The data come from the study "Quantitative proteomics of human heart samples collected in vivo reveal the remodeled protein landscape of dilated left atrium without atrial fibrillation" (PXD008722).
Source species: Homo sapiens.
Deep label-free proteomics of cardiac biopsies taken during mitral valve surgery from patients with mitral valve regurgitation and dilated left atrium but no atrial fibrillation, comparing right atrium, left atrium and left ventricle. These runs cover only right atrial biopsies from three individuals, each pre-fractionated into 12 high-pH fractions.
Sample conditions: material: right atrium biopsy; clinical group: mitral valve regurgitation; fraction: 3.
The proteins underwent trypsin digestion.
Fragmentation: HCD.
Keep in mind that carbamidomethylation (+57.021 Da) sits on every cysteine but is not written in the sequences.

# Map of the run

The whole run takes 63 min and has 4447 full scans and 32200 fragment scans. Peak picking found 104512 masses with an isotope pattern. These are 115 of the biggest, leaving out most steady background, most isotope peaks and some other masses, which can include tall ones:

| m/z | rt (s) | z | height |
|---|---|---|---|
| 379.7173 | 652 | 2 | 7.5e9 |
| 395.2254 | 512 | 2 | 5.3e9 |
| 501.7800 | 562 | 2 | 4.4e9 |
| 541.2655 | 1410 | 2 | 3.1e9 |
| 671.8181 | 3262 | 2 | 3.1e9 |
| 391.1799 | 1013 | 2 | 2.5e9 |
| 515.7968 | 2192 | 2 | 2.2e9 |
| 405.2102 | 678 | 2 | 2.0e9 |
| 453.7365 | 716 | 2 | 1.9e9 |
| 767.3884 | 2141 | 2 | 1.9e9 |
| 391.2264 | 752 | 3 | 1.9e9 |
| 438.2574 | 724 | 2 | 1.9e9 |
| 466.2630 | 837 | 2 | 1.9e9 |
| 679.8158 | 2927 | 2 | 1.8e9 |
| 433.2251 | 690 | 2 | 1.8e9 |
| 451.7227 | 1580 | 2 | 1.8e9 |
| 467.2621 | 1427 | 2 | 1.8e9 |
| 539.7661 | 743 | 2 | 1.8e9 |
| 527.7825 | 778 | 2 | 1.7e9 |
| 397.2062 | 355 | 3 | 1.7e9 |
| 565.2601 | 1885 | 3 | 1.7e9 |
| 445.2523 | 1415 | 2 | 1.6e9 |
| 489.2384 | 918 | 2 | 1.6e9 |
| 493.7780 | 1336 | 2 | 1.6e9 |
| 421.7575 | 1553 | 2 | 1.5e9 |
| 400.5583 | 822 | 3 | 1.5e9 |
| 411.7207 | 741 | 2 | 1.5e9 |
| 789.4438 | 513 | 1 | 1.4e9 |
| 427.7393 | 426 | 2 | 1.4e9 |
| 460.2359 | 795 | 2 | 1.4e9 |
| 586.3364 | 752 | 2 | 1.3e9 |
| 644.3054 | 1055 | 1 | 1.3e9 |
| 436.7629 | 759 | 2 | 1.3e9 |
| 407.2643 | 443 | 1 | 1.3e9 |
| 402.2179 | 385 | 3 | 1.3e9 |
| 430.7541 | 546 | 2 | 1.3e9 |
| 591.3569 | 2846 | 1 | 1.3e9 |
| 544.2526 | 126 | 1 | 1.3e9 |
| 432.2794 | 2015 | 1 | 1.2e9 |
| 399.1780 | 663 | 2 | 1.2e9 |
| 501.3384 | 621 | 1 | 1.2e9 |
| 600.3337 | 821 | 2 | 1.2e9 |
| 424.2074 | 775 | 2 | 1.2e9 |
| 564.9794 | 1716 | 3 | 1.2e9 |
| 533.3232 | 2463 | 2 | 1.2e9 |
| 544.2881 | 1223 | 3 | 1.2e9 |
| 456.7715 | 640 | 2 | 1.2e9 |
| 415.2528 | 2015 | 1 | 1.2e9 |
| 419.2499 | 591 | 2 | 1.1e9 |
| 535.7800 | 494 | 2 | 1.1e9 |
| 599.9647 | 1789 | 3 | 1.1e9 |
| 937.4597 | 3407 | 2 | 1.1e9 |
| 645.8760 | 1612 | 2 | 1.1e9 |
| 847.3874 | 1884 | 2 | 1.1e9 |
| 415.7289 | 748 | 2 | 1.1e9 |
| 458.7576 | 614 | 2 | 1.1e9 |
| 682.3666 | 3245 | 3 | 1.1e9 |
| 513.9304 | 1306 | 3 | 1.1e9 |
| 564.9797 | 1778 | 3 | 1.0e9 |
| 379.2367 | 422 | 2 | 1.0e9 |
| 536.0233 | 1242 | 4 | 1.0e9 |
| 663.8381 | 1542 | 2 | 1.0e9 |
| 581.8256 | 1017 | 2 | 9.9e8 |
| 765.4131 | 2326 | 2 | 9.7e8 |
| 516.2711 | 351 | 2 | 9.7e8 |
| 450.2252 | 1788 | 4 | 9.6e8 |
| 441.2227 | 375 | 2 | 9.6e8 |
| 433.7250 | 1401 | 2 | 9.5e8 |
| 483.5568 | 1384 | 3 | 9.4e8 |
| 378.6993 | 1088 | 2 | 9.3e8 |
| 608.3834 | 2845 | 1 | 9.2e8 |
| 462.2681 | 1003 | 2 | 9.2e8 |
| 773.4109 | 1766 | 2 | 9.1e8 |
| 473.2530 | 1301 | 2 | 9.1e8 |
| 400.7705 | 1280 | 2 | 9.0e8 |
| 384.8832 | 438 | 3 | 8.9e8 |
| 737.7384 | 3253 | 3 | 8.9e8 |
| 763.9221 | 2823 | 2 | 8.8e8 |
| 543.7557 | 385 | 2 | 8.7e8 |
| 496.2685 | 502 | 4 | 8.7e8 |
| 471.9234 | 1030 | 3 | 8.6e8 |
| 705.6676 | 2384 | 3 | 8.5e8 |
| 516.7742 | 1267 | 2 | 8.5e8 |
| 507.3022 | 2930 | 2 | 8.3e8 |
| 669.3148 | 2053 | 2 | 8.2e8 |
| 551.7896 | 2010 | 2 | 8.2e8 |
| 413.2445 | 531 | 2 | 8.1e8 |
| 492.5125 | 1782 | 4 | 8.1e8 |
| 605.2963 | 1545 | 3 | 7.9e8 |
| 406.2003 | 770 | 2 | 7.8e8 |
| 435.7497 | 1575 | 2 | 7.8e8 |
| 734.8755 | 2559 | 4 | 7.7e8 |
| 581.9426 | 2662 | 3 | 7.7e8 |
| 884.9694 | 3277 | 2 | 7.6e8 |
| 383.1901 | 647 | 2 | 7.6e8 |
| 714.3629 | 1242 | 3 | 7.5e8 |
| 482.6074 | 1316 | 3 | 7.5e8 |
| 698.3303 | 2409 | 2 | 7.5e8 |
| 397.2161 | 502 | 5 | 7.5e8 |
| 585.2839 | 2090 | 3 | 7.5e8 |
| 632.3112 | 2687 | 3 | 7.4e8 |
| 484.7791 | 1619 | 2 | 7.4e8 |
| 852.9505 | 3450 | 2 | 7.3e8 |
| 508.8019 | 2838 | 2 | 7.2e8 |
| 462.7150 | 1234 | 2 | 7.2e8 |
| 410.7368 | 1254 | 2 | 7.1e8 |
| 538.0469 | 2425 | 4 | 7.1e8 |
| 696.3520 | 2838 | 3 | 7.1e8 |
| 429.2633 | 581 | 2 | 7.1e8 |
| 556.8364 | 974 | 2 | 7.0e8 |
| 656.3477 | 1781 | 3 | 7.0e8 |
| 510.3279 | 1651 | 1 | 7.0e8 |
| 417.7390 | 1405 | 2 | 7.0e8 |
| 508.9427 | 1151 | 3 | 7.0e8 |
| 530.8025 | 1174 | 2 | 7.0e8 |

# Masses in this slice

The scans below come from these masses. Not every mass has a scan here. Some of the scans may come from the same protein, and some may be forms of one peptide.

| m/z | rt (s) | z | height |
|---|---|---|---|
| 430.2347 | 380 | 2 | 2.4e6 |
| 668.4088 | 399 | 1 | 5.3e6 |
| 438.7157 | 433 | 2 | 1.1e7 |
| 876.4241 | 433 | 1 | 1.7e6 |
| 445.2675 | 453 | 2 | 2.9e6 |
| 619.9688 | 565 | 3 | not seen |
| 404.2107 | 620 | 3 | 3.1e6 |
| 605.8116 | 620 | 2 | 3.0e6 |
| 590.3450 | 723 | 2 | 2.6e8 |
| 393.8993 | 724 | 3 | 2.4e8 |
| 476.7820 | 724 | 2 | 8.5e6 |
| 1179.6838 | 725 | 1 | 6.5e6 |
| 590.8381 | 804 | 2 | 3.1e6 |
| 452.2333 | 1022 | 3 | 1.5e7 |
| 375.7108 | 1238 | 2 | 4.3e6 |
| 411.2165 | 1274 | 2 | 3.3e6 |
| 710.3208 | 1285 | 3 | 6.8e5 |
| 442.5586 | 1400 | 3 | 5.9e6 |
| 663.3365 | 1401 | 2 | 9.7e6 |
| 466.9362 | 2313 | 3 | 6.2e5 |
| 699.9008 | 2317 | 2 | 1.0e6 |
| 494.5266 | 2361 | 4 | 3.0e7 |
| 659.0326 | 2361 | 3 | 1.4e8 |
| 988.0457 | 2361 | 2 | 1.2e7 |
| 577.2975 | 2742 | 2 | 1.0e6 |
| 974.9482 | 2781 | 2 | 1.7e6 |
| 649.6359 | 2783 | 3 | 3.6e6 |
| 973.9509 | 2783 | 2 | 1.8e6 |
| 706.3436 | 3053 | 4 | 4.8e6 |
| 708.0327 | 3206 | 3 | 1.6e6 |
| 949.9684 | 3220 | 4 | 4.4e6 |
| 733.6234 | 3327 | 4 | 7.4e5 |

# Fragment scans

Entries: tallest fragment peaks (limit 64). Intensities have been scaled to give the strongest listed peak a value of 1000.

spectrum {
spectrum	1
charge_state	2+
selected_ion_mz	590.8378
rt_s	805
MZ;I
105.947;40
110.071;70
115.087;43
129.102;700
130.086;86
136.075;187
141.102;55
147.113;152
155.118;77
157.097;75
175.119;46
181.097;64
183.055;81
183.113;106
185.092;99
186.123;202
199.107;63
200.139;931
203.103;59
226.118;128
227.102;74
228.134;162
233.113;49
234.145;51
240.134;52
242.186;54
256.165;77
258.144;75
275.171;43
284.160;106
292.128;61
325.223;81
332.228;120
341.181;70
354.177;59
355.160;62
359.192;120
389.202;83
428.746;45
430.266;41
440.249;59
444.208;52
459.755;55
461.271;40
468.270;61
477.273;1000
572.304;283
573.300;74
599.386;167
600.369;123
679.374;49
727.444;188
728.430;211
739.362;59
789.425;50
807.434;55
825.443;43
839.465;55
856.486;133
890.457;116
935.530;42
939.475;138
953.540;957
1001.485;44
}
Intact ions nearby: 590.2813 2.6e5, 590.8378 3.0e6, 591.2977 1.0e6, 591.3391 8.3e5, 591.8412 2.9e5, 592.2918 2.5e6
Top candidate: NIPQ[Deamidated]GAPVKQK
Certainty: medium
Lower-ranked matches: NIPQGAPVKQ[Deamidated]K (very low)
The peaks do not settle the modification site.
Matched peaks, assuming the first: {"y1": 147.113, "y2": 275.171, "y5": 599.386, "y7": 727.444, "y8": 856.486, "y8 2+": 428.746, "y9": 953.540, "y9 2+": 477.273, "b2": 228.134, "y1-H2O": 129.102, "y1-NH3": 130.086, "y2-NH3": 258.144, "y8-NH3": 839.465, "a2": 200.139, "PQ[Deamidated]-CO internal": 199.107, "GAP internal": 226.118, "PQ[Deamidated] internal": 227.102, "PVK internal": 325.223, "PQ[Deamidated]GA internal": 355.160}

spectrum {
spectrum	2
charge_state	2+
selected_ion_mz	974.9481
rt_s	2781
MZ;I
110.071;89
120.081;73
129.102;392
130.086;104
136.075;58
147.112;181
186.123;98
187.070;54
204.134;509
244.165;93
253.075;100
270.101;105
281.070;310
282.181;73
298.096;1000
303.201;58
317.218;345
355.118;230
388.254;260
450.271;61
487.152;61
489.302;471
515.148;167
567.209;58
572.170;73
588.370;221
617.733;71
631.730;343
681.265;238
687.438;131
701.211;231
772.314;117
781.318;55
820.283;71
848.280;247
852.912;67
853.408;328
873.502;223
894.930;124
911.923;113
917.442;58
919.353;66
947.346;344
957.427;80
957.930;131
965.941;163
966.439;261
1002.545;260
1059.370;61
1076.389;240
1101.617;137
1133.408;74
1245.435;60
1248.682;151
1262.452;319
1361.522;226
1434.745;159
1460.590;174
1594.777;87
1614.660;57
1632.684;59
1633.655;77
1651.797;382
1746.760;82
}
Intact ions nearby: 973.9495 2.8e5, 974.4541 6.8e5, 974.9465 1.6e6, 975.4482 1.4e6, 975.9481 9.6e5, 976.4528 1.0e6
Top candidate: CHGCGEFVEGEVVTALGK
Certainty: high
Matched peaks: {"y1": 147.112, "y2": 204.134, "y3": 317.218, "y4": 388.254, "y5": 489.302, "y6": 588.370, "y7": 687.438, "y9": 873.502, "y10": 1002.545, "y11": 1101.617, "y12": 1248.682, "y14": 1434.745, "y15": 1594.777, "y16": 1651.797, "y17 2+": 894.930, "b2": 298.096, "b3": 355.118, "b4": 515.148, "b5": 572.170, "b6": 701.211, "b7": 848.280, "b8": 947.346, "b9": 1076.389, "b10": 1133.408, "b10 2+": 567.209, "b11": 1262.452, "b11 2+": 631.730, "b12": 1361.522, "b12 2+": 681.265, "b13": 1460.590, "b14 2+": 781.318, "b15": 1632.684, "y1-H2O": 129.102, "y1-NH3": 130.086, "y2-H2O": 186.123, "b14-H2O 2+": 772.314, "b15-H2O": 1614.660, "a2": 270.101, "a4": 487.152, "a7": 820.283, "a8": 919.353, "p-H2O 2+": 965.941, "p-NH3 2+": 966.439, "GE internal": 187.070, "Imm-H": 110.071, "Imm-F": 120.081}

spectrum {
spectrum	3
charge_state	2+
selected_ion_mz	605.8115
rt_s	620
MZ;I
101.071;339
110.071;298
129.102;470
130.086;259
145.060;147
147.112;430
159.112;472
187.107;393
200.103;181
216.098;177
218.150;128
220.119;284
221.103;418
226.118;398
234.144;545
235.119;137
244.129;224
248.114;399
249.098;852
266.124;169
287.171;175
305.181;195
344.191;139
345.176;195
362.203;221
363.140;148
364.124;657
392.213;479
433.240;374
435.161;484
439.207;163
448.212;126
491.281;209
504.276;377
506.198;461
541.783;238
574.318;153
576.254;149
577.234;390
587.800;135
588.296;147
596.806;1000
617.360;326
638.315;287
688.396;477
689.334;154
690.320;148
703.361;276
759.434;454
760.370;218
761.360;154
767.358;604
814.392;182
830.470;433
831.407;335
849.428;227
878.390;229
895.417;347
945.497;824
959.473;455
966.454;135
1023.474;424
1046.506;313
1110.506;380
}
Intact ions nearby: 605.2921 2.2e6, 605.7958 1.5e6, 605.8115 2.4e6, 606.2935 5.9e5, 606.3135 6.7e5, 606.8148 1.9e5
Top candidate: QHDAAALAAQSK
Certainty: high
Matched peaks: {"y1": 147.112, "y2": 234.144, "y3": 362.203, "y4": 433.240, "y5": 504.276, "y6": 617.360, "y7": 688.396, "y8": 759.434, "y9": 830.470, "y10": 945.497, "y11 2+": 541.783, "b2": 266.124, "y1-H2O": 129.102, "y1-NH3": 130.086, "y3-H2O": 344.191, "y3-NH3": 345.176, "b2-H2O": 248.114, "b2-NH3": 249.098, "b3-H2O": 363.140, "b3-NH3": 364.124, "b4-NH3": 435.161, "b5-NH3": 506.198, "b6-H2O": 576.254, "b6-NH3": 577.234, "b7-H2O": 689.334, "b7-NH3": 690.320, "b8-H2O": 760.370, "b8-NH3": 761.360, "b9-H2O": 831.407, "b10-H2O": 959.473, "b11-H2O": 1046.506, "a1": 101.071, "p-H2O 2+": 596.806, "AQ internal": 200.103, "QS internal": 216.098, "Imm-H": 110.071}

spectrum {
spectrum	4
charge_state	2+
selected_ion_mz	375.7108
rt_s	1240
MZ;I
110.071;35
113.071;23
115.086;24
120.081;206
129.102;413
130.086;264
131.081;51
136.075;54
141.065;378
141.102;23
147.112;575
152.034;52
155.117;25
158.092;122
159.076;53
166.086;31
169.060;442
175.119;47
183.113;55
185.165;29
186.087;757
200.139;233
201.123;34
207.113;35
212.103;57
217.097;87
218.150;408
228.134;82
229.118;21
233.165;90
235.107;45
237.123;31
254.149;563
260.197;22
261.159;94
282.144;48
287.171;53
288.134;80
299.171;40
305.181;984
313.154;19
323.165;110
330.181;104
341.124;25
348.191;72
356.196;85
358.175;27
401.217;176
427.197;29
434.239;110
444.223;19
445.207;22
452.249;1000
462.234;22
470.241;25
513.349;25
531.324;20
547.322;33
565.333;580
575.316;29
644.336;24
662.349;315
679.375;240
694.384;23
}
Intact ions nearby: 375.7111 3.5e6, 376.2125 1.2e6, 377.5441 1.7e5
Top candidate: ANIFSAK
Certainty: high
Matched peaks: {"y1": 147.112, "y2": 218.150, "y3": 305.181, "y4": 452.249, "y5": 565.333, "y6": 679.375, "b2": 186.087, "b3": 299.171, "y1-H2O": 129.102, "y1-NH3": 130.086, "y2-H2O": 200.139, "y2-NH3": 201.123, "y3-H2O": 287.171, "y4-H2O": 434.239, "y5-H2O": 547.322, "y6-NH3": 662.349, "b2-NH3": 169.060, "b3-NH3": 282.144, "a2": 158.092, "SA-CO internal": 131.081, "SA-H2O internal": 141.065, "SA internal": 159.076, "FS-CO internal": 207.113, "FS-H2O internal": 217.097, "NI internal": 228.134, "IF-CO internal": 233.165, "FS internal": 235.107, "IF internal": 261.159, "IFS-H2O internal": 330.181, "IFS internal": 348.191, "NIFS internal": 462.234, "Imm-F": 120.081}

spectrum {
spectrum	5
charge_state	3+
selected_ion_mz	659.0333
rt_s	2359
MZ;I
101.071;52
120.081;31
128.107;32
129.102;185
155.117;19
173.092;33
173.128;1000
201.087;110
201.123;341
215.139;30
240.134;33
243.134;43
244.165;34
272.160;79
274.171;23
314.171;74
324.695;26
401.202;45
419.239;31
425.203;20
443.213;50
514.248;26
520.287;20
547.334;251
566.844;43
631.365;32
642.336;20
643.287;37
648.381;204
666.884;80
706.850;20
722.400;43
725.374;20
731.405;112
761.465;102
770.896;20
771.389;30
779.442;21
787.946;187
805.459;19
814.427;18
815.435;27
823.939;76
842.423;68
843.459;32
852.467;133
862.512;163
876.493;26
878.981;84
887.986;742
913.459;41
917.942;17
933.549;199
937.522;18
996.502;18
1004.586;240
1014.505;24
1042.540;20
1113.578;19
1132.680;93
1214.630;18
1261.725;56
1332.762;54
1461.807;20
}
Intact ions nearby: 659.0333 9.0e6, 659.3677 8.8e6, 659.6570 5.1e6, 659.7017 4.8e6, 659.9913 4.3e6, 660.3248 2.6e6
Top candidate: TVAELEAEKAATITPFRK
Certainty: high
Matched peaks: {"y4": 547.334, "y4 2+": 274.171, "y5": 648.381, "y5 2+": 324.695, "y6": 761.465, "y7": 862.512, "y8": 933.549, "y9": 1004.586, "y10": 1132.680, "y10 2+": 566.844, "y11": 1261.725, "y11 2+": 631.365, "y12": 1332.762, "y12 2+": 666.884, "y13": 1461.807, "y13 2+": 731.405, "y14 2+": 787.946, "y15 2+": 852.467, "y16 2+": 887.986, "y17 2+": 937.522, "b2": 201.123, "b3": 272.160, "b4": 401.202, "b10": 1042.540, "b11": 1113.578, "b12": 1214.630, "y1-H2O": 129.102, "y13-H2O 2+": 722.400, "y15-H2O 2+": 843.459, "y16-H2O 2+": 878.981, "a2": 173.128, "a3": 244.165, "AT internal": 173.092, "AE internal": 201.087, "TI internal": 215.139, "EL internal": 243.134, "AEL internal": 314.171, "AELE internal": 443.213, "Imm-F": 120.081}

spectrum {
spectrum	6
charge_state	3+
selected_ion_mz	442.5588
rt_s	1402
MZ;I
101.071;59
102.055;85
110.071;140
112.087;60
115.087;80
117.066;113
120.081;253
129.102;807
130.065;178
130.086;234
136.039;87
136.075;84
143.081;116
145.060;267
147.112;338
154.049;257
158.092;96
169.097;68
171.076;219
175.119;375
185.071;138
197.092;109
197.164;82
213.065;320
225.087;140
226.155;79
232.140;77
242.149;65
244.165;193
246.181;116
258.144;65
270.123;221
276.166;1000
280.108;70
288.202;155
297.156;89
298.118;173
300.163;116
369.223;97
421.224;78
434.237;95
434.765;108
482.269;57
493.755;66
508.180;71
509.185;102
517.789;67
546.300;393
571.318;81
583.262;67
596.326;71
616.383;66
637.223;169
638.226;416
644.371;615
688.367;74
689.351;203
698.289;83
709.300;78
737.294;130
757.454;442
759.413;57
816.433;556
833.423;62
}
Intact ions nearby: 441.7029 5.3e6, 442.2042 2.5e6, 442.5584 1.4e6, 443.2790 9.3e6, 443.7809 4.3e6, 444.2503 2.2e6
Top candidate: SM[Oxidation]GAIVRGFDTR
Certainty: fairly high
Matched peaks: {"y1": 175.119, "y2": 276.166, "y8 2+": 482.269, "y9 2+": 517.789, "y10 2+": 546.300, "y1-NH3": 158.092, "y7-NH3": 833.423, "b2-CH4SO": 171.076, "p-CH4SO 3+": 421.224, "GAI internal": 242.149, "Imm-R-NH3": 112.087, "Imm-F": 120.081}

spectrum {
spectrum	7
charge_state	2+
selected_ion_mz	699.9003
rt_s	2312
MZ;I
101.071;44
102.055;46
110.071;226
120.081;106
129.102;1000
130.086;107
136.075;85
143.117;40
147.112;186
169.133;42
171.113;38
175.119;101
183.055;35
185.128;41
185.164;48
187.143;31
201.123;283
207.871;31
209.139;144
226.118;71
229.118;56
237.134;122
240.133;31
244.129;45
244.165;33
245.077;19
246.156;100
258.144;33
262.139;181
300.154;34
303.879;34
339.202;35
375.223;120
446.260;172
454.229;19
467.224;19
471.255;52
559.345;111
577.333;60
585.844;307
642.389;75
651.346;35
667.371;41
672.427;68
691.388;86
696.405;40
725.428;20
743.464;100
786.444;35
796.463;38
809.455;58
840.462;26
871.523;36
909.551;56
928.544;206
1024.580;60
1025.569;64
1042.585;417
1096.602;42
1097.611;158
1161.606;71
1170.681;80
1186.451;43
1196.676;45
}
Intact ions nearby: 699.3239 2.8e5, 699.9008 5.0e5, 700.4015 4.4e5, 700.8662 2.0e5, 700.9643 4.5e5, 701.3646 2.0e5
Top candidate: DIKNGQALLALDK
Certainty: high
Matched peaks: {"y1": 147.112, "y2": 262.139, "y3": 375.223, "y4": 446.260, "y5": 559.345, "y6": 672.427, "y7": 743.464, "y8": 871.523, "y9": 928.544, "y10": 1042.585, "y11": 1170.681, "y11 2+": 585.844, "y12 2+": 642.389, "b2": 229.118, "b4": 471.255, "b8": 840.462, "b10": 1024.580, "y1-H2O": 129.102, "y1-NH3": 130.086, "y2-H2O": 244.129, "y10-NH3": 1025.569, "y11-NH3 2+": 577.333, "b3-H2O": 339.202, "b4-NH3": 454.229, "a2": 201.123, "p-NH3 2+": 691.388, "AL internal": 185.128, "ALD internal": 300.154, "Imm-Q": 101.071}

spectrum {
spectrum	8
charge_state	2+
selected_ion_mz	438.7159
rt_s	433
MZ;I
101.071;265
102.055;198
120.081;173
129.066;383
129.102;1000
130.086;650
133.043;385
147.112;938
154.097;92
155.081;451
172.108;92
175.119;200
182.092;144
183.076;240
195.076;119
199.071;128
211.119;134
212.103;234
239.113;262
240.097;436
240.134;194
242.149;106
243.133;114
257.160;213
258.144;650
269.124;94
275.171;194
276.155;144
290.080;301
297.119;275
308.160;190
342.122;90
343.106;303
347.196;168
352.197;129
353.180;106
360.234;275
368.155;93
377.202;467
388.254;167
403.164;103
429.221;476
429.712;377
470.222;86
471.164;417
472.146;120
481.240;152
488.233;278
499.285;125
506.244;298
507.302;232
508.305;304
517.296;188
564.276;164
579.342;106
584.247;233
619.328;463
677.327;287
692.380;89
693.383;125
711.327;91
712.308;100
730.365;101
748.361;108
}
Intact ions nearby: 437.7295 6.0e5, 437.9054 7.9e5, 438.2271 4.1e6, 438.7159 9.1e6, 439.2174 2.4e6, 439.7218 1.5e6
Top candidate: QACEIQK
Certainty: high
Matched peaks: {"y1": 147.112, "y2": 275.171, "y3": 388.254, "y4": 517.296, "y5": 677.327, "y6": 748.361, "y1-H2O": 129.102, "y1-NH3": 130.086, "y2-H2O": 257.160, "y2-NH3": 258.144, "y4-H2O": 499.285, "b2-H2O": 182.092, "b2-NH3": 183.076, "b3-H2O": 342.122, "b3-NH3": 343.106, "b4-H2O": 471.164, "b4-NH3": 472.146, "b5-H2O": 584.247, "b6-H2O": 712.308, "a1": 101.071, "a2": 172.108, "p-H2O 2+": 429.712, "CEI internal": 403.164, "Imm-E": 102.055, "Imm-C(cam)": 133.043}

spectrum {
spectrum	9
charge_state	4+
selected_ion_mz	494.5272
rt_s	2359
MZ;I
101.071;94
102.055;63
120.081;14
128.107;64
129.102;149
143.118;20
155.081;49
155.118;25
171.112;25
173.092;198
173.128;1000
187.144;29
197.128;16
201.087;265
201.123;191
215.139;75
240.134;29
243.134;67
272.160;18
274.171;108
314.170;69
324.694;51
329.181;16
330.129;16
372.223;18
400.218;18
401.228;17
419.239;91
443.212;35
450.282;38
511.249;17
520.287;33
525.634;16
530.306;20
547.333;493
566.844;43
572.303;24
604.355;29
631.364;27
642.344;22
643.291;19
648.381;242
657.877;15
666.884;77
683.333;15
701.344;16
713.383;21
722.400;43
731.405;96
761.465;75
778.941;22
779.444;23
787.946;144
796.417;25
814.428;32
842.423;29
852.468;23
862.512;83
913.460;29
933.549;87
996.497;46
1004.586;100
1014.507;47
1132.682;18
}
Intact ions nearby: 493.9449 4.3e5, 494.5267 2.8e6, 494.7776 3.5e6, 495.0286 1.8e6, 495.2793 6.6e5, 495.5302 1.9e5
Same neutral mass as scan 5, in a different charge state and at about the same time. The peaks in common include that scan's y9, y10, y10 2+, y11 2+, y12 2+, y13 2+, y14 2+ and y15 2+.
Top candidate: TVAELEAEKAATITPFRK
Certainty: high
Matched peaks: {"y3": 450.282, "y4": 547.333, "y4 2+": 274.171, "y5": 648.381, "y5 2+": 324.694, "y6": 761.465, "y7": 862.512, "y8": 933.549, "y9": 1004.586, "y10": 1132.682, "y10 2+": 566.844, "y11 2+": 631.364, "y12 2+": 666.884, "y13 2+": 731.405, "y14 2+": 787.946, "y14 3+": 525.634, "y15 2+": 852.468, "b2": 201.123, "b3": 272.160, "y1-H2O": 129.102, "y4-NH3": 530.306, "y12-H2O 2+": 657.877, "y13-H2O 2+": 722.400, "y14-H2O 2+": 778.941, "a2": 173.128, "VA-CO internal": 143.118, "AT-H2O internal": 155.081, "VA internal": 171.112, "AT internal": 173.092, "TI-CO internal": 187.144, "TI-H2O internal": 197.128, "AE internal": 201.087, "TI internal": 215.139, "EL internal": 243.134, "AEL internal": 314.170, "AEK internal": 329.181, "EAE internal": 330.129, "KAAT internal": 372.223, "AEKA internal": 400.218, "PFR internal": 401.228, "AELE internal": 443.212, "Imm-E": 102.055, "Imm-F": 120.081, "y14-H2O 2+ 13C": 779.444}

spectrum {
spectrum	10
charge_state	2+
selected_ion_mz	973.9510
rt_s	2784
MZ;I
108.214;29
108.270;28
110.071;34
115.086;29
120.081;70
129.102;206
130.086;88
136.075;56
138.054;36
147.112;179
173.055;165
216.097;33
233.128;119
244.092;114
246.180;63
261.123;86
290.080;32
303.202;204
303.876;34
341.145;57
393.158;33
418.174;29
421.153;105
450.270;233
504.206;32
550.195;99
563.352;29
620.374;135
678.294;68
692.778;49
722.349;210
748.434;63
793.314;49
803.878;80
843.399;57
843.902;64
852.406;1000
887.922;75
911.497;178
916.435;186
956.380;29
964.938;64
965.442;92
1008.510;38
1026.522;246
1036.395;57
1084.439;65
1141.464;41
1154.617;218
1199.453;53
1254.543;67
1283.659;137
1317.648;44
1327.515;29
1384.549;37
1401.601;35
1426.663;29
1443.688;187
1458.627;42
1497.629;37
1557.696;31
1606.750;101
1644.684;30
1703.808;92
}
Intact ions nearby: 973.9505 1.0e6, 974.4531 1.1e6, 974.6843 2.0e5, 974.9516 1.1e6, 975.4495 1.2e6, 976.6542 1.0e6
Top candidate: DGAPYCEKDYQGLFGVK
Certainty: high
Matched peaks: {"y1": 147.112, "y2": 246.180, "y3": 303.202, "y4": 450.270, "y5": 563.352, "y6": 620.374, "y7": 748.434, "y8": 911.497, "y9": 1026.522, "y10": 1154.617, "y11": 1283.659, "y12": 1443.688, "y12 2+": 722.349, "y13": 1606.750, "y13 2+": 803.878, "y14": 1703.808, "y14 2+": 852.406, "y15 2+": 887.922, "y16 2+": 916.435, "b2": 173.055, "b3": 244.092, "b4": 341.145, "b5": 504.206, "b9": 1036.395, "b10": 1199.453, "b11": 1327.515, "b12": 1384.549, "b12 2+": 692.778, "b13": 1497.629, "b14": 1644.684, "y1-H2O": 129.102, "y1-NH3": 130.086, "y9-H2O": 1008.510, "y12-NH3": 1426.663, "y14-H2O 2+": 843.399, "a3": 216.097, "p-H2O 2+": 964.938, "p-NH3 2+": 965.442, "PY-CO internal": 233.128, "PY internal": 261.123, "CE internal": 290.080, "CEK internal": 418.174, "PYC internal": 421.153, "PYCE internal": 550.195, "PYCEK internal": 678.294, "PYCEKD internal": 793.314, "Imm-F": 120.081, "Imm-Y": 136.075, "y14-H2O 2+ 13C": 843.902}

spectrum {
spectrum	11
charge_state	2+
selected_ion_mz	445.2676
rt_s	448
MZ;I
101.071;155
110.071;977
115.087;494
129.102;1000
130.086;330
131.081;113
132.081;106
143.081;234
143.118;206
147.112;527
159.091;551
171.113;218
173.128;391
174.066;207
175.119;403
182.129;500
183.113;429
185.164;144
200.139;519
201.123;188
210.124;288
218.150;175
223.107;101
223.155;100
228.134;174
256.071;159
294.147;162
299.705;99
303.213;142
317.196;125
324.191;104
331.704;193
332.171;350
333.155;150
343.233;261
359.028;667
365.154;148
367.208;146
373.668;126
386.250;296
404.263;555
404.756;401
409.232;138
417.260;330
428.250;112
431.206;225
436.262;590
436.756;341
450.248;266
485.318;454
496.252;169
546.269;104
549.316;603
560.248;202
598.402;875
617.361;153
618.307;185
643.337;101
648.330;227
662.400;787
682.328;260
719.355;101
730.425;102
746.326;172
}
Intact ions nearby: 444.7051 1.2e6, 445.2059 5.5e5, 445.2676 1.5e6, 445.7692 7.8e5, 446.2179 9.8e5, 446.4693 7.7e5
Top candidate: QVIVM[Oxidation]KR
Certainty: high
Matched peaks: {"y1": 175.119, "y2": 303.213, "y3": 450.248, "y4": 549.316, "y5": 662.400, "y5 2+": 331.704, "b2": 228.134, "y3-CH4SO": 386.250, "y4-CH4SO": 485.318, "y5-CH4SO": 598.402, "y5-CH4SO 2+": 299.705, "b2-H2O": 210.124, "b3-NH3": 324.191, "a1": 101.071, "a2": 200.139, "p-H2O 2+": 436.262, "p-NH3 2+": 436.756}

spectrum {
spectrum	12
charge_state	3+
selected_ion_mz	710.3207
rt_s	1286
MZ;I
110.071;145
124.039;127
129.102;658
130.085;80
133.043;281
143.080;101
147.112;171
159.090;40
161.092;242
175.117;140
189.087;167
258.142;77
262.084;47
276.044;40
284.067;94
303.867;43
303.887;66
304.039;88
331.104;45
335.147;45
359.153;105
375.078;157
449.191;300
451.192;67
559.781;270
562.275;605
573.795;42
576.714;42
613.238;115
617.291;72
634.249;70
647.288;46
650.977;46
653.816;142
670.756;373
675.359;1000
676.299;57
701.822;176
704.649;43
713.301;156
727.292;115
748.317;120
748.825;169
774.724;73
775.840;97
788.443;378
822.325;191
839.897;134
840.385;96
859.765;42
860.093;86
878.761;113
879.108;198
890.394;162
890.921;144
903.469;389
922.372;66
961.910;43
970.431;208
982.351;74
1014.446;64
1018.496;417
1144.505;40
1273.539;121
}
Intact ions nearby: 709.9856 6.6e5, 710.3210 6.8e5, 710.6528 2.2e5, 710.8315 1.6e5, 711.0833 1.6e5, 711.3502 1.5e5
Top candidate: TSCTKEDCKDDILINCR as its M+1 isotope
Certainty: high
Matched peaks: {"y1": 175.117, "y2": 335.147, "y3": 449.191, "y4": 562.275, "y5": 675.359, "y6": 788.443, "y7": 903.469, "y8": 1018.496, "y9 2+": 573.795, "y10 2+": 653.816, "y12 2+": 775.840, "y13 2+": 839.897, "y15 2+": 970.431, "y15 3+": 647.288, "y16 3+": 676.299, "b2": 189.087, "b7": 822.325, "b8": 982.351, "b10 2+": 613.238, "b11 2+": 670.756, "b12 2+": 727.292, "b14 2+": 840.385, "y15-NH3 2+": 961.910, "b3-H2O": 331.104, "a2": 161.092, "KE internal": 258.142, "CT internal": 262.084, "KDD internal": 359.153, "Imm-C(cam)": 133.043}

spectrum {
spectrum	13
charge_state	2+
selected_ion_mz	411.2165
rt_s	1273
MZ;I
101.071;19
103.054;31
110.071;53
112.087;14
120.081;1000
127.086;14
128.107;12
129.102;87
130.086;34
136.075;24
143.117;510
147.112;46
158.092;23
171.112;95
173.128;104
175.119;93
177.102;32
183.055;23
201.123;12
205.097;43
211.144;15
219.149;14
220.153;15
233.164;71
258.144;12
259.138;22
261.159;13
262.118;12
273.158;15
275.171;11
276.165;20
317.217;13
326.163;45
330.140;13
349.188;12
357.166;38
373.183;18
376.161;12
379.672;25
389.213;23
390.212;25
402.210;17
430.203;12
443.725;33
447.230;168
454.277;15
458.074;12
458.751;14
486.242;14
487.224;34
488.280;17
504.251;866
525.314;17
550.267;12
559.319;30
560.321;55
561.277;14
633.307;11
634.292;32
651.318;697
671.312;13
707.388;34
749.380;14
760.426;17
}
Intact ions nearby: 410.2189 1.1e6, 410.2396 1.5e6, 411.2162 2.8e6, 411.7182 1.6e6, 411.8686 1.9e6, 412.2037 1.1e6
Top candidate: GLFGGNTR
Certainty: high
Matched peaks: {"y1": 175.119, "y2": 276.165, "y3": 390.212, "y4": 447.230, "y5": 504.251, "y6": 651.318, "y6 2+": 326.163, "b2": 171.112, "y1-NH3": 158.092, "y2-NH3": 259.138, "y3-NH3": 373.183, "y4-NH3": 430.203, "y5-H2O": 486.242, "y5-NH3": 487.224, "y6-H2O": 633.307, "y6-NH3": 634.292, "a2": 143.117, "p-H2O 2+": 402.210, "FG-CO internal": 177.102, "FG internal": 205.097, "LF-CO internal": 233.164, "LF internal": 261.159, "FGG internal": 262.118, "GGNT internal": 330.140, "FGGN internal": 376.161, "Imm-R-NH3": 112.087, "Imm-F": 120.081}

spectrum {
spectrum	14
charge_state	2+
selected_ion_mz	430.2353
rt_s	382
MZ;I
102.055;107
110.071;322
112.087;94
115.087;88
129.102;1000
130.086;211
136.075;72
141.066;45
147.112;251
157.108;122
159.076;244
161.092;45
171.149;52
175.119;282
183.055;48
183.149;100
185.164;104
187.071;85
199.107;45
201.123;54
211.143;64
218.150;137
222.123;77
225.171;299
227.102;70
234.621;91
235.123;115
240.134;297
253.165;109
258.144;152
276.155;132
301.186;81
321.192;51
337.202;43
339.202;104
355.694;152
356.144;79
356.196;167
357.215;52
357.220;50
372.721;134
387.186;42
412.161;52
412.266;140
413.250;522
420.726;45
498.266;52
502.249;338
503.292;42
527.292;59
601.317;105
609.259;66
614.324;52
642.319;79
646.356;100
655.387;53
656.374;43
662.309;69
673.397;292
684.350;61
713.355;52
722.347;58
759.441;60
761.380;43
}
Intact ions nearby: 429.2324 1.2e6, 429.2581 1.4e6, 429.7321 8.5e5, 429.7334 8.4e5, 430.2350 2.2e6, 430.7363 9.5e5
Top candidate: DAGIREAK
Certainty: high
Matched peaks: {"y1": 147.112, "y2": 218.150, "y4": 503.292, "y6": 673.397, "y6 2+": 337.202, "y7 2+": 372.721, "b2": 187.071, "b6": 642.319, "b7": 713.355, "y1-H2O": 129.102, "y1-NH3": 130.086, "y2-NH3": 201.123, "y6-H2O": 655.387, "y6-NH3": 656.374, "a2": 159.076, "a6": 614.324, "Imm-E": 102.055, "Imm-R-NH3": 112.087}

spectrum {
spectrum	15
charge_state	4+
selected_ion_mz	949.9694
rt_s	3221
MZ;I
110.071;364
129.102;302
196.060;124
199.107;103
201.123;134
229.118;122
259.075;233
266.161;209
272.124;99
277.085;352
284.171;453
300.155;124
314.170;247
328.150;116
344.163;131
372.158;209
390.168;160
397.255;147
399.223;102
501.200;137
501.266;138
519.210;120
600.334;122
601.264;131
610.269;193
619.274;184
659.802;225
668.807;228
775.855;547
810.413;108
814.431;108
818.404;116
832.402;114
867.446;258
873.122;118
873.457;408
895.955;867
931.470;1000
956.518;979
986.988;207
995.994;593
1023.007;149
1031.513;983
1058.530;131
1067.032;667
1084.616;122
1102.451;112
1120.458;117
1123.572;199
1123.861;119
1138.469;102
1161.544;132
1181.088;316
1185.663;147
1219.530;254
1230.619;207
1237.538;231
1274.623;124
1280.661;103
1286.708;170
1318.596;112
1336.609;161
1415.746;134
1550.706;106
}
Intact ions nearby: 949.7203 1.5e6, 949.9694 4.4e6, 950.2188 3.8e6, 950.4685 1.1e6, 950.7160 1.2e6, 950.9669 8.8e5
Top candidate: EM[Oxidation]IESMKEGSVVVDLAAEAGGNFETTKPGELYIHK as its M+1 isotope
Certainty: high
Matched peaks: {"y2": 284.171, "y3": 397.255, "y8": 956.518, "y9": 1084.616, "y10": 1185.663, "y11": 1286.708, "y12": 1415.746, "y15 2+": 867.446, "y16 2+": 895.955, "y17 2+": 931.470, "y18 2+": 995.994, "y19 2+": 1031.513, "y20 2+": 1067.032, "y21 2+": 1123.572, "y22 2+": 1181.088, "y23 2+": 1230.619, "b2": 277.085, "b3": 390.168, "b4": 519.210, "b10": 1138.469, "b11": 1237.538, "b11 2+": 619.274, "b12": 1336.609, "b12 2+": 668.807, "b14": 1550.706, "b14 2+": 775.855, "b15 2+": 832.402, "y1-H2O": 129.102, "y2-H2O": 266.161, "y18-H2O 2+": 986.988, "y19-NH3 2+": 1023.007, "b2-H2O": 259.075, "b3-H2O": 372.158, "b4-H2O": 501.200, "b10-H2O": 1120.458, "b11-H2O": 1219.530, "b11-H2O 2+": 610.269, "b12-H2O": 1318.596, "b12-H2O 2+": 659.802, "DL-CO internal": 201.123, "DL internal": 229.118, "AAE internal": 272.124, "DLA internal": 300.155, "VVD internal": 314.170, "VDLA internal": 399.223, "Imm-H": 110.071}

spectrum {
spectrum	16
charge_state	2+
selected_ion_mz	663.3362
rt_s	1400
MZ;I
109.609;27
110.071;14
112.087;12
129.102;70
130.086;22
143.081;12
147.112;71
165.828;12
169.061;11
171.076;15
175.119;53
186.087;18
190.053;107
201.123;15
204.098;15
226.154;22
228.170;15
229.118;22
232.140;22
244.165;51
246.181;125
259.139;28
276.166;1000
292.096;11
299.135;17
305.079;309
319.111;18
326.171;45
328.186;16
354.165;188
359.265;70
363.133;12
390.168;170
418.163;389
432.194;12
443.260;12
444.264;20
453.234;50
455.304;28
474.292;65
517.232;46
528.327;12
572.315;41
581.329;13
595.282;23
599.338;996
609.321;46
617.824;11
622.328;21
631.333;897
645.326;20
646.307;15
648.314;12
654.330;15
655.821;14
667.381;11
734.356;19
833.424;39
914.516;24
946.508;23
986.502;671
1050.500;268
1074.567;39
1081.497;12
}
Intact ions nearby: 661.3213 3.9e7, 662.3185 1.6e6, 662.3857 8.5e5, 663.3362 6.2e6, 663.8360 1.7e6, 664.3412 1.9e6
Top candidate: SM[Oxidation]GAIVRGFDTR
Certainty: fairly high
Matched peaks: {"y1": 175.119, "y2": 276.166, "y5": 595.282, "b3": 292.096, "b4": 363.133, "b10": 1050.500, "y2-NH3": 259.139, "y6-NH3": 734.356, "y7-NH3": 833.424, "y8-NH3": 946.508, "y10-NH3": 1074.567, "b2-CH4SO": 171.076, "b4-CH4SO": 299.135, "b10-CH4SO": 986.502, "p-CH4SO 2+": 631.333, "p-H2O 2+": 654.330, "Imm-R-NH3": 112.087}

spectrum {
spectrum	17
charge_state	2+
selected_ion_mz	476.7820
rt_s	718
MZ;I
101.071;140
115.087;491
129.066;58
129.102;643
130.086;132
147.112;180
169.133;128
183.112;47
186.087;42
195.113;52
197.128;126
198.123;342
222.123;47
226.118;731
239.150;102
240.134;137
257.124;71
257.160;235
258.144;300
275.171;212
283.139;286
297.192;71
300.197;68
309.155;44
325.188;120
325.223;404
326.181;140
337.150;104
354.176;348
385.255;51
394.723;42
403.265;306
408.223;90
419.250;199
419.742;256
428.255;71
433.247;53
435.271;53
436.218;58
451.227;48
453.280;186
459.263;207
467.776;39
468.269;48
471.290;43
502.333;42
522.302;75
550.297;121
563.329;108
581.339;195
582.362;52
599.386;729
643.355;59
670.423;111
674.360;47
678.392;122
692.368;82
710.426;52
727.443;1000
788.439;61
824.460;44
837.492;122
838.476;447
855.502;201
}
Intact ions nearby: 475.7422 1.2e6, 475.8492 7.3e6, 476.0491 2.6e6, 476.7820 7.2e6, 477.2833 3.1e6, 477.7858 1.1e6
Top candidate: PQGAPVKQK
Certainty: high
Matched peaks: {"y1": 147.112, "y2": 275.171, "y3": 403.265, "y4": 502.333, "y5": 599.386, "y5 2+": 300.197, "y6": 670.423, "y7": 727.443, "y8": 855.502, "y8 2+": 428.255, "b2": 226.118, "b3": 283.139, "b4": 354.176, "b5": 451.227, "b6": 550.297, "b7": 678.392, "y1-H2O": 129.102, "y1-NH3": 130.086, "y2-H2O": 257.160, "y2-NH3": 258.144, "y3-H2O": 385.255, "y5-NH3": 582.362, "y8-NH3": 838.476, "y8-NH3 2+": 419.742, "b4-NH3": 337.150, "b8-H2O": 788.439, "b8-H2O 2+": 394.723, "a2": 198.123, "a4": 326.181, "a6": 522.302, "p-H2O 2+": 467.776, "p-NH3 2+": 468.269, "GA internal": 129.066, "PV-CO internal": 169.133, "QG internal": 186.087, "PV internal": 197.128, "QGA internal": 257.124, "GAPV internal": 325.188, "PVK internal": 325.223, "PVKQ internal": 453.280, "Imm-Q": 101.071}

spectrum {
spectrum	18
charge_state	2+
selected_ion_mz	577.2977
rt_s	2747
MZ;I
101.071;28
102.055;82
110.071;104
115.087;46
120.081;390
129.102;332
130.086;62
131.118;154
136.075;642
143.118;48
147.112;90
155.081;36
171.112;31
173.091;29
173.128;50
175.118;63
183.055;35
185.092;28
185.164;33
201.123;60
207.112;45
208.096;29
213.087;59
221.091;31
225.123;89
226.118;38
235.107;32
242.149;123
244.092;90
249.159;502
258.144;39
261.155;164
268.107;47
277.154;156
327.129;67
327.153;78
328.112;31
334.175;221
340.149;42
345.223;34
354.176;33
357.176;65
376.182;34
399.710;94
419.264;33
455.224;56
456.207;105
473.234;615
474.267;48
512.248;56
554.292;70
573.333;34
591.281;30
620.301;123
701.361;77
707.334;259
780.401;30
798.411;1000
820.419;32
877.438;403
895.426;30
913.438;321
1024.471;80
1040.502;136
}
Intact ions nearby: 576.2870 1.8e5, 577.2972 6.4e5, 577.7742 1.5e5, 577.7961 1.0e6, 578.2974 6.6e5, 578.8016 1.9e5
Top candidate: IYGISFPDNK
Certainty: high
Matched peaks: {"y1": 147.112, "y2": 261.155, "y3": 376.182, "y4": 473.234, "y5": 620.301, "y6": 707.334, "y7": 820.419, "y8": 877.438, "y9": 1040.502, "b2": 277.154, "b3": 334.175, "y1-H2O": 129.102, "y1-NH3": 130.086, "y4-H2O": 455.224, "y4-NH3": 456.207, "a2": 249.159, "GI-CO internal": 143.118, "GI internal": 171.112, "IS-CO internal": 173.128, "PD-CO internal": 185.092, "IS internal": 201.123, "SF-CO internal": 207.112, "PD internal": 213.087, "YG internal": 221.091, "SF internal": 235.107, "GIS internal": 258.144, "PDN internal": 327.129, "Imm-F": 120.081, "Imm-Y": 136.075}

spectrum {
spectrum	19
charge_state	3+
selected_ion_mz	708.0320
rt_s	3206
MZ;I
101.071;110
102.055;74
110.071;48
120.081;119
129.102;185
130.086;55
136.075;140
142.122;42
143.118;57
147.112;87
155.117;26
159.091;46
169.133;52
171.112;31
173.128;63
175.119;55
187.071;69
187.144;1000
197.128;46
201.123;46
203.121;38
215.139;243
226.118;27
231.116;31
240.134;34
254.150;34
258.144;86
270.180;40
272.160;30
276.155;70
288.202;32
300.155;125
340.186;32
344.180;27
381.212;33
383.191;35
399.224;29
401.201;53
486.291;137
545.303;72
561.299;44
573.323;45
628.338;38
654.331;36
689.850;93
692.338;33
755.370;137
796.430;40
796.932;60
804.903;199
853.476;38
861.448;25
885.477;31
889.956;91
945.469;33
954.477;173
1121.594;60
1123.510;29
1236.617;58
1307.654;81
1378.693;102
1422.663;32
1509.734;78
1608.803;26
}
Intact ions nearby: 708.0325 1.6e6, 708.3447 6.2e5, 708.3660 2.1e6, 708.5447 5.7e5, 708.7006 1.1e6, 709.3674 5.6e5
Top candidate: TIEGIVMAADSARSFSPLEK
Certainty: high
Matched peaks: {"y1": 147.112, "y2": 276.155, "y4": 486.291, "y5": 573.323, "y10": 1121.594, "y10 2+": 561.299, "y11": 1236.617, "y12": 1307.654, "y12 2+": 654.331, "y13": 1378.693, "y13 2+": 689.850, "y14": 1509.734, "y14 2+": 755.370, "y15": 1608.803, "y15 2+": 804.903, "y16 2+": 861.448, "y17 2+": 889.956, "y18 2+": 954.477, "b2": 215.139, "b3": 344.180, "b4": 401.201, "y1-H2O": 129.102, "y1-NH3": 130.086, "y2-H2O": 258.144, "y18-H2O 2+": 945.469, "b2-H2O": 197.128, "b4-H2O": 383.191, "a2": 187.144, "GI-CO internal": 143.118, "GI internal": 171.112, "EG internal": 187.071, "VM-CO internal": 203.121, "VM internal": 231.116, "GIV internal": 270.180, "IEG internal": 300.155, "PLE internal": 340.186, "EGIV internal": 399.224, "Imm-E": 102.055, "Imm-F": 120.081}

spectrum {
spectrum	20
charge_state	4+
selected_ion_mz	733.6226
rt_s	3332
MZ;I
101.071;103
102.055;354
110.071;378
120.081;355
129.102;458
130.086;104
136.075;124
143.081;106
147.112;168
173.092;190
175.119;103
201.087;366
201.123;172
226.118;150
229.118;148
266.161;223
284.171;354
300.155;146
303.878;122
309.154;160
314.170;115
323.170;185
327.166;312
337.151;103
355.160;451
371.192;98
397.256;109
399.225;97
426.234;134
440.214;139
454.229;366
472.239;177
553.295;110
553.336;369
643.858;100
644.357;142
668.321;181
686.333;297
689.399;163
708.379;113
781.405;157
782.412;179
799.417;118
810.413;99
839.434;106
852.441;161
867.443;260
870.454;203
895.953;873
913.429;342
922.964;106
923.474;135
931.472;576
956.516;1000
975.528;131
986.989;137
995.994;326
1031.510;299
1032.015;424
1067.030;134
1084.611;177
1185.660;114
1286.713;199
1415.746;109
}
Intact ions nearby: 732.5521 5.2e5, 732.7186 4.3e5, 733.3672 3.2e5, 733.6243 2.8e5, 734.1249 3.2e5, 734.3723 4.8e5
Top candidate: EGSVVVDLAAEAGGNFETTKPGELYIHK
Certainty: high
Matched peaks: {"y1": 147.112, "y2": 284.171, "y3": 397.256, "y8": 956.516, "y9": 1084.611, "y10": 1185.660, "y11": 1286.713, "y11 2+": 643.858, "y12": 1415.746, "y12 2+": 708.379, "y15 2+": 867.443, "y16 2+": 895.953, "y17 2+": 931.472, "y18 2+": 995.994, "y19 2+": 1031.510, "y20 2+": 1067.030, "b5": 472.239, "b7": 686.333, "b8": 799.417, "b9": 870.454, "y1-H2O": 129.102, "y1-NH3": 130.086, "y2-H2O": 266.161, "y17-NH3 2+": 922.964, "y18-H2O 2+": 986.989, "b4-H2O": 355.160, "b5-H2O": 454.229, "b6-H2O": 553.295, "b7-H2O": 668.321, "b8-H2O": 781.405, "b9-H2O": 852.441, "b10-H2O": 923.474, "a1": 102.055, "AA internal": 143.081, "AE-CO internal": 173.092, "AE internal": 201.087, "DL-CO internal": 201.123, "DL internal": 229.118, "DLA internal": 300.155, "VVD internal": 314.170, "DLAA internal": 371.192, "VDLA internal": 399.225, "Imm-H": 110.071, "Imm-F": 120.081, "Imm-Y": 136.075, "y11 2+ 13C": 644.357, "y19 2+ 13C": 1032.015}

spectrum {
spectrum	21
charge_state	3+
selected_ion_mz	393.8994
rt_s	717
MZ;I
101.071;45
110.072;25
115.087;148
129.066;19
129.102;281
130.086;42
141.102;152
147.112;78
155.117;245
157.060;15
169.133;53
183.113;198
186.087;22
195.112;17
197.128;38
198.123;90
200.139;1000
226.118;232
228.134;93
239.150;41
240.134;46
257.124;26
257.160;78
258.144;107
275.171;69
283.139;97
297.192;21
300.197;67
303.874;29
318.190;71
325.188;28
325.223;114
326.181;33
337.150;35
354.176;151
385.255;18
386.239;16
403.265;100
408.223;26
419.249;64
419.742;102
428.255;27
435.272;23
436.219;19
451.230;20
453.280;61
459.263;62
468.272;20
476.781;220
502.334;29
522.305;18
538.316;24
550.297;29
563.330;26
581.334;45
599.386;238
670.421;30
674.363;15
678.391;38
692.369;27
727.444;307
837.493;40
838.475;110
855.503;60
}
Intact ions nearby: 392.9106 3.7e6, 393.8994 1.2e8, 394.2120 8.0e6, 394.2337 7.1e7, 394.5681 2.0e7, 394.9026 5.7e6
Compared with scan 17, this peptide measures about 227.13 Da heavier. The two peak together, so the shorter may have broken off the longer in the ion source. The peaks in common include scan 17's y3, y4, y5, y5 2+, y6, y7, y8 and y8 2+.
Top candidate: NIPQGAPVKQK
Certainty: high
Matched peaks: {"y1": 147.112, "y2": 275.171, "y3": 403.265, "y4": 502.334, "y5": 599.386, "y5 2+": 300.197, "y6": 670.421, "y7": 727.444, "y8": 855.503, "y8 2+": 428.255, "y9 2+": 476.781, "y9 3+": 318.190, "b2": 228.134, "b3": 325.188, "y1-H2O": 129.102, "y1-NH3": 130.086, "y2-H2O": 257.160, "y2-NH3": 258.144, "y3-H2O": 385.255, "y3-NH3": 386.239, "y8-NH3": 838.475, "y8-NH3 2+": 419.742, "y9-NH3 2+": 468.272, "b4-NH3": 436.219, "a2": 200.139, "a3": 297.192, "GA internal": 129.066, "PV-CO internal": 169.133, "QG internal": 186.087, "PV internal": 197.128, "PQ-CO internal": 198.123, "PQ internal": 226.118, "QGA internal": 257.124, "PQG internal": 283.139, "PVK internal": 325.223, "PQGA internal": 354.176, "PQGAP internal": 451.230, "PVKQ internal": 453.280, "PQGAPV internal": 550.297, "Imm-Q": 101.071}

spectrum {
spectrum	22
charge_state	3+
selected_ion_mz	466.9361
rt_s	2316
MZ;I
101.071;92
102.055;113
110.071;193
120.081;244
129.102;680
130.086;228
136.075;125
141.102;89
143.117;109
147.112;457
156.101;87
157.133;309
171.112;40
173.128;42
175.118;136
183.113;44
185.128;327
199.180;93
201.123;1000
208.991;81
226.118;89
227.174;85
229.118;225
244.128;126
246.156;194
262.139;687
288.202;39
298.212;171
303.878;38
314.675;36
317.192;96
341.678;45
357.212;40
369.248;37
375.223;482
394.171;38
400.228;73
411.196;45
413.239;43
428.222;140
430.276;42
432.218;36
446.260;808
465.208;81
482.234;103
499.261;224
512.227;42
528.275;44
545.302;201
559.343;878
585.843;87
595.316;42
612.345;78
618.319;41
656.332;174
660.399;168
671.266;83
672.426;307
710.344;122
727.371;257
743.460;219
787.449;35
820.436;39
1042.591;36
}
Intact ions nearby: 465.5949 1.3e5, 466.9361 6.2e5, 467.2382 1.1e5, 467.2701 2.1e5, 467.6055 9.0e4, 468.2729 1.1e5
The same neutral mass as scan 7, in a different charge state and at about the same time. Recurring here: scan 7's y2, y3, y4, y5, y6, y7, y10 and y11 2+.
Top candidate: DIKNGQALLALDK
Certainty: high
Matched peaks: {"y1": 147.112, "y2": 262.139, "y3": 375.223, "y4": 446.260, "y5": 559.343, "y6": 672.426, "y7": 743.460, "y10": 1042.591, "y11 2+": 585.843, "b2": 229.118, "b3": 357.212, "b5": 528.275, "b6": 656.332, "b7": 727.371, "y1-H2O": 129.102, "y1-NH3": 130.086, "y2-H2O": 244.128, "b7-NH3": 710.344, "a2": 201.123, "AL-CO internal": 157.133, "AL internal": 185.128, "LL-CO internal": 199.180, "LL internal": 227.174, "ALL internal": 298.212, "ALLA internal": 369.248, "LALD internal": 413.239, "KNGQ internal": 428.222, "Imm-Q": 101.071}

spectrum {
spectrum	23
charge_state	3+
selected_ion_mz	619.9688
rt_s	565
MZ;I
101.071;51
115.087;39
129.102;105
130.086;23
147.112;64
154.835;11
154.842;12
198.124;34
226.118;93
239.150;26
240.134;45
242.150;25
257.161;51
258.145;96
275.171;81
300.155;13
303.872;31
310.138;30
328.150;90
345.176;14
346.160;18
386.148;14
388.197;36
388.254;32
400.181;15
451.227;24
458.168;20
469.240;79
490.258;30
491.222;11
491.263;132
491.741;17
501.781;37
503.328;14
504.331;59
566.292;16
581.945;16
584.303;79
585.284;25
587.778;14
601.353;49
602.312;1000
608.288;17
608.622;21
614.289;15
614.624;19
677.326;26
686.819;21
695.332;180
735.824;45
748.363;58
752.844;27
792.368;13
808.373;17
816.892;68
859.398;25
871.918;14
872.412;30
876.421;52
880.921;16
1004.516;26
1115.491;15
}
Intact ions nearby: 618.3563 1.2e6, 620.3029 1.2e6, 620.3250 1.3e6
Relative to scan 8, the neutral mass is about 981.47 Da heavier. The peaks in common include scan 8's y1, y2, y3, y5 and y6.
Top candidate: PQKDPCQKQACEIQK
Certainty: high
Matched peaks: {"y1": 147.112, "y2": 275.171, "y3": 388.254, "y5": 677.326, "y6": 748.363, "y7": 876.421, "y8": 1004.516, "y11 2+": 695.332, "y12 2+": 752.844, "y13 2+": 816.892, "y14 2+": 880.921, "b2": 226.118, "b4": 469.240, "b5": 566.292, "b8 2+": 491.741, "b12 2+": 735.824, "b13 2+": 792.368, "y1-H2O": 129.102, "y1-NH3": 130.086, "y2-H2O": 257.161, "y2-NH3": 258.145, "y7-NH3": 859.398, "y11-NH3 2+": 686.819, "y13-NH3 2+": 808.373, "y14-H2O 2+": 871.918, "y14-NH3 2+": 872.412, "b4-H2O": 451.227, "a2": 198.124, "p-NH3 3+": 614.289, "PCQ internal": 386.148, "Imm-Q": 101.071, "p-NH3 3+ 13C": 614.624}

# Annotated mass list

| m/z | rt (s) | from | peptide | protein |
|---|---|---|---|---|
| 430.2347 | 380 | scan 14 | DAGIREAK | FLOT1 |
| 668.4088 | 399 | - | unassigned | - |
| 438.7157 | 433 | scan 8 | QACEIQK | CMC4 |
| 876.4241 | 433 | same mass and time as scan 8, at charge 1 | QACEIQK | CMC4 |
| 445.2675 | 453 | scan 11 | QVIVM[Oxidation]KR | NNT |
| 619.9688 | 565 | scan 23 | PQKDPCQKQACEIQK | CMC4 |
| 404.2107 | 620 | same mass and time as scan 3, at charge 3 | QHDAAALAAQSK | a variant or close relative of ABLIM1 |
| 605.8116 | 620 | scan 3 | QHDAAALAAQSK | a variant or close relative of ABLIM1 |
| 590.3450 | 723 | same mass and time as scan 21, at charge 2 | NIPQGAPVKQK | NNT |
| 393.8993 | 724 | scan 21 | NIPQGAPVKQK | NNT |
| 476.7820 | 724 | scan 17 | PQGAPVKQK | NNT |
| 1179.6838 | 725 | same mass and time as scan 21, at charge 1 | NIPQGAPVKQK | NNT |
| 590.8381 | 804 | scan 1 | NIPQ[Deamidated]GAPVKQK (site uncertain) | NNT |
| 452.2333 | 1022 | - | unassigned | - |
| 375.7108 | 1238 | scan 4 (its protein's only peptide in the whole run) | ANIFSAK | DCAF6 (rests on one peptide) |
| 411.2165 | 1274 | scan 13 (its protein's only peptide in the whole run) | GLFGGNTR | NAPB (rests on one peptide) |
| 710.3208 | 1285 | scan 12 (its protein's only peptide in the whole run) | TSCTKEDCKDDILINCR as its M+1 isotope | DCAF6 (rests on one peptide) |
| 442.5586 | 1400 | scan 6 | SM[Oxidation]GAIVRGFDTR | NNT |
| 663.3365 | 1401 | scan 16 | SM[Oxidation]GAIVRGFDTR | NNT |
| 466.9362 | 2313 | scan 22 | DIKNGQALLALDK | ABLIM1 |
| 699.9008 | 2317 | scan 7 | DIKNGQALLALDK | ABLIM1 |
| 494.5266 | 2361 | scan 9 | TVAELEAEKAATITPFRK | NNT |
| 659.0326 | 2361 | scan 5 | TVAELEAEKAATITPFRK | NNT |
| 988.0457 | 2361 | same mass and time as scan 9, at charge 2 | TVAELEAEKAATITPFRK | NNT |
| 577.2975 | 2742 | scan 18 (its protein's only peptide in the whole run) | IYGISFPDNK | TARS3 (rests on one peptide) |
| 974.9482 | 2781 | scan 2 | CHGCGEFVEGEVVTALGK | ABLIM1 |
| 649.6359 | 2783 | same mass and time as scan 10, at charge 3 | DGAPYCEKDYQGLFGVK | ABLIM1 |
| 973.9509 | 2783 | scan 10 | DGAPYCEKDYQGLFGVK | ABLIM1 |
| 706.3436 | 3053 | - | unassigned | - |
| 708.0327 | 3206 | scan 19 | TIEGIVMAADSARSFSPLEK | SRL |
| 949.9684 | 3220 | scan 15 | EM[Oxidation]IESMKEGSVVVDLAAEAGGNFETTKPGELYIHK as its M+1 isotope | NNT |
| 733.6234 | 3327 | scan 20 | EGSVVVDLAAEAGGNFETTKPGELYIHK | NNT |

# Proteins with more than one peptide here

- Scans 1, 5, 6, 9, 11, 15, 16, 17, 20 and 21: 7 peptides of NAD(P) transhydrogenase, mitochondrial (NNT, Q13423). These scans cover residues 248-259, 332-366, 443-471 and 1037-1043 of its 1086 residues.
- Scans 2, 3, 7, 10 and 22: 4 peptides of Actin-binding LIM protein 1 (ABLIM1, O14639) or of its close relatives.
- Scans 4 and 12: 2 peptides of DDB1- and CUL4-associated factor 6 (DCAF6, Q58WW2). These scans cover residues 95-101 and 175-191 of its 860 residues.
- Scans 8 and 23: 2 peptides of Cx9C motif-containing protein 4 (CMC4, P56277). These scans cover residues 2-16 of its 68 residues.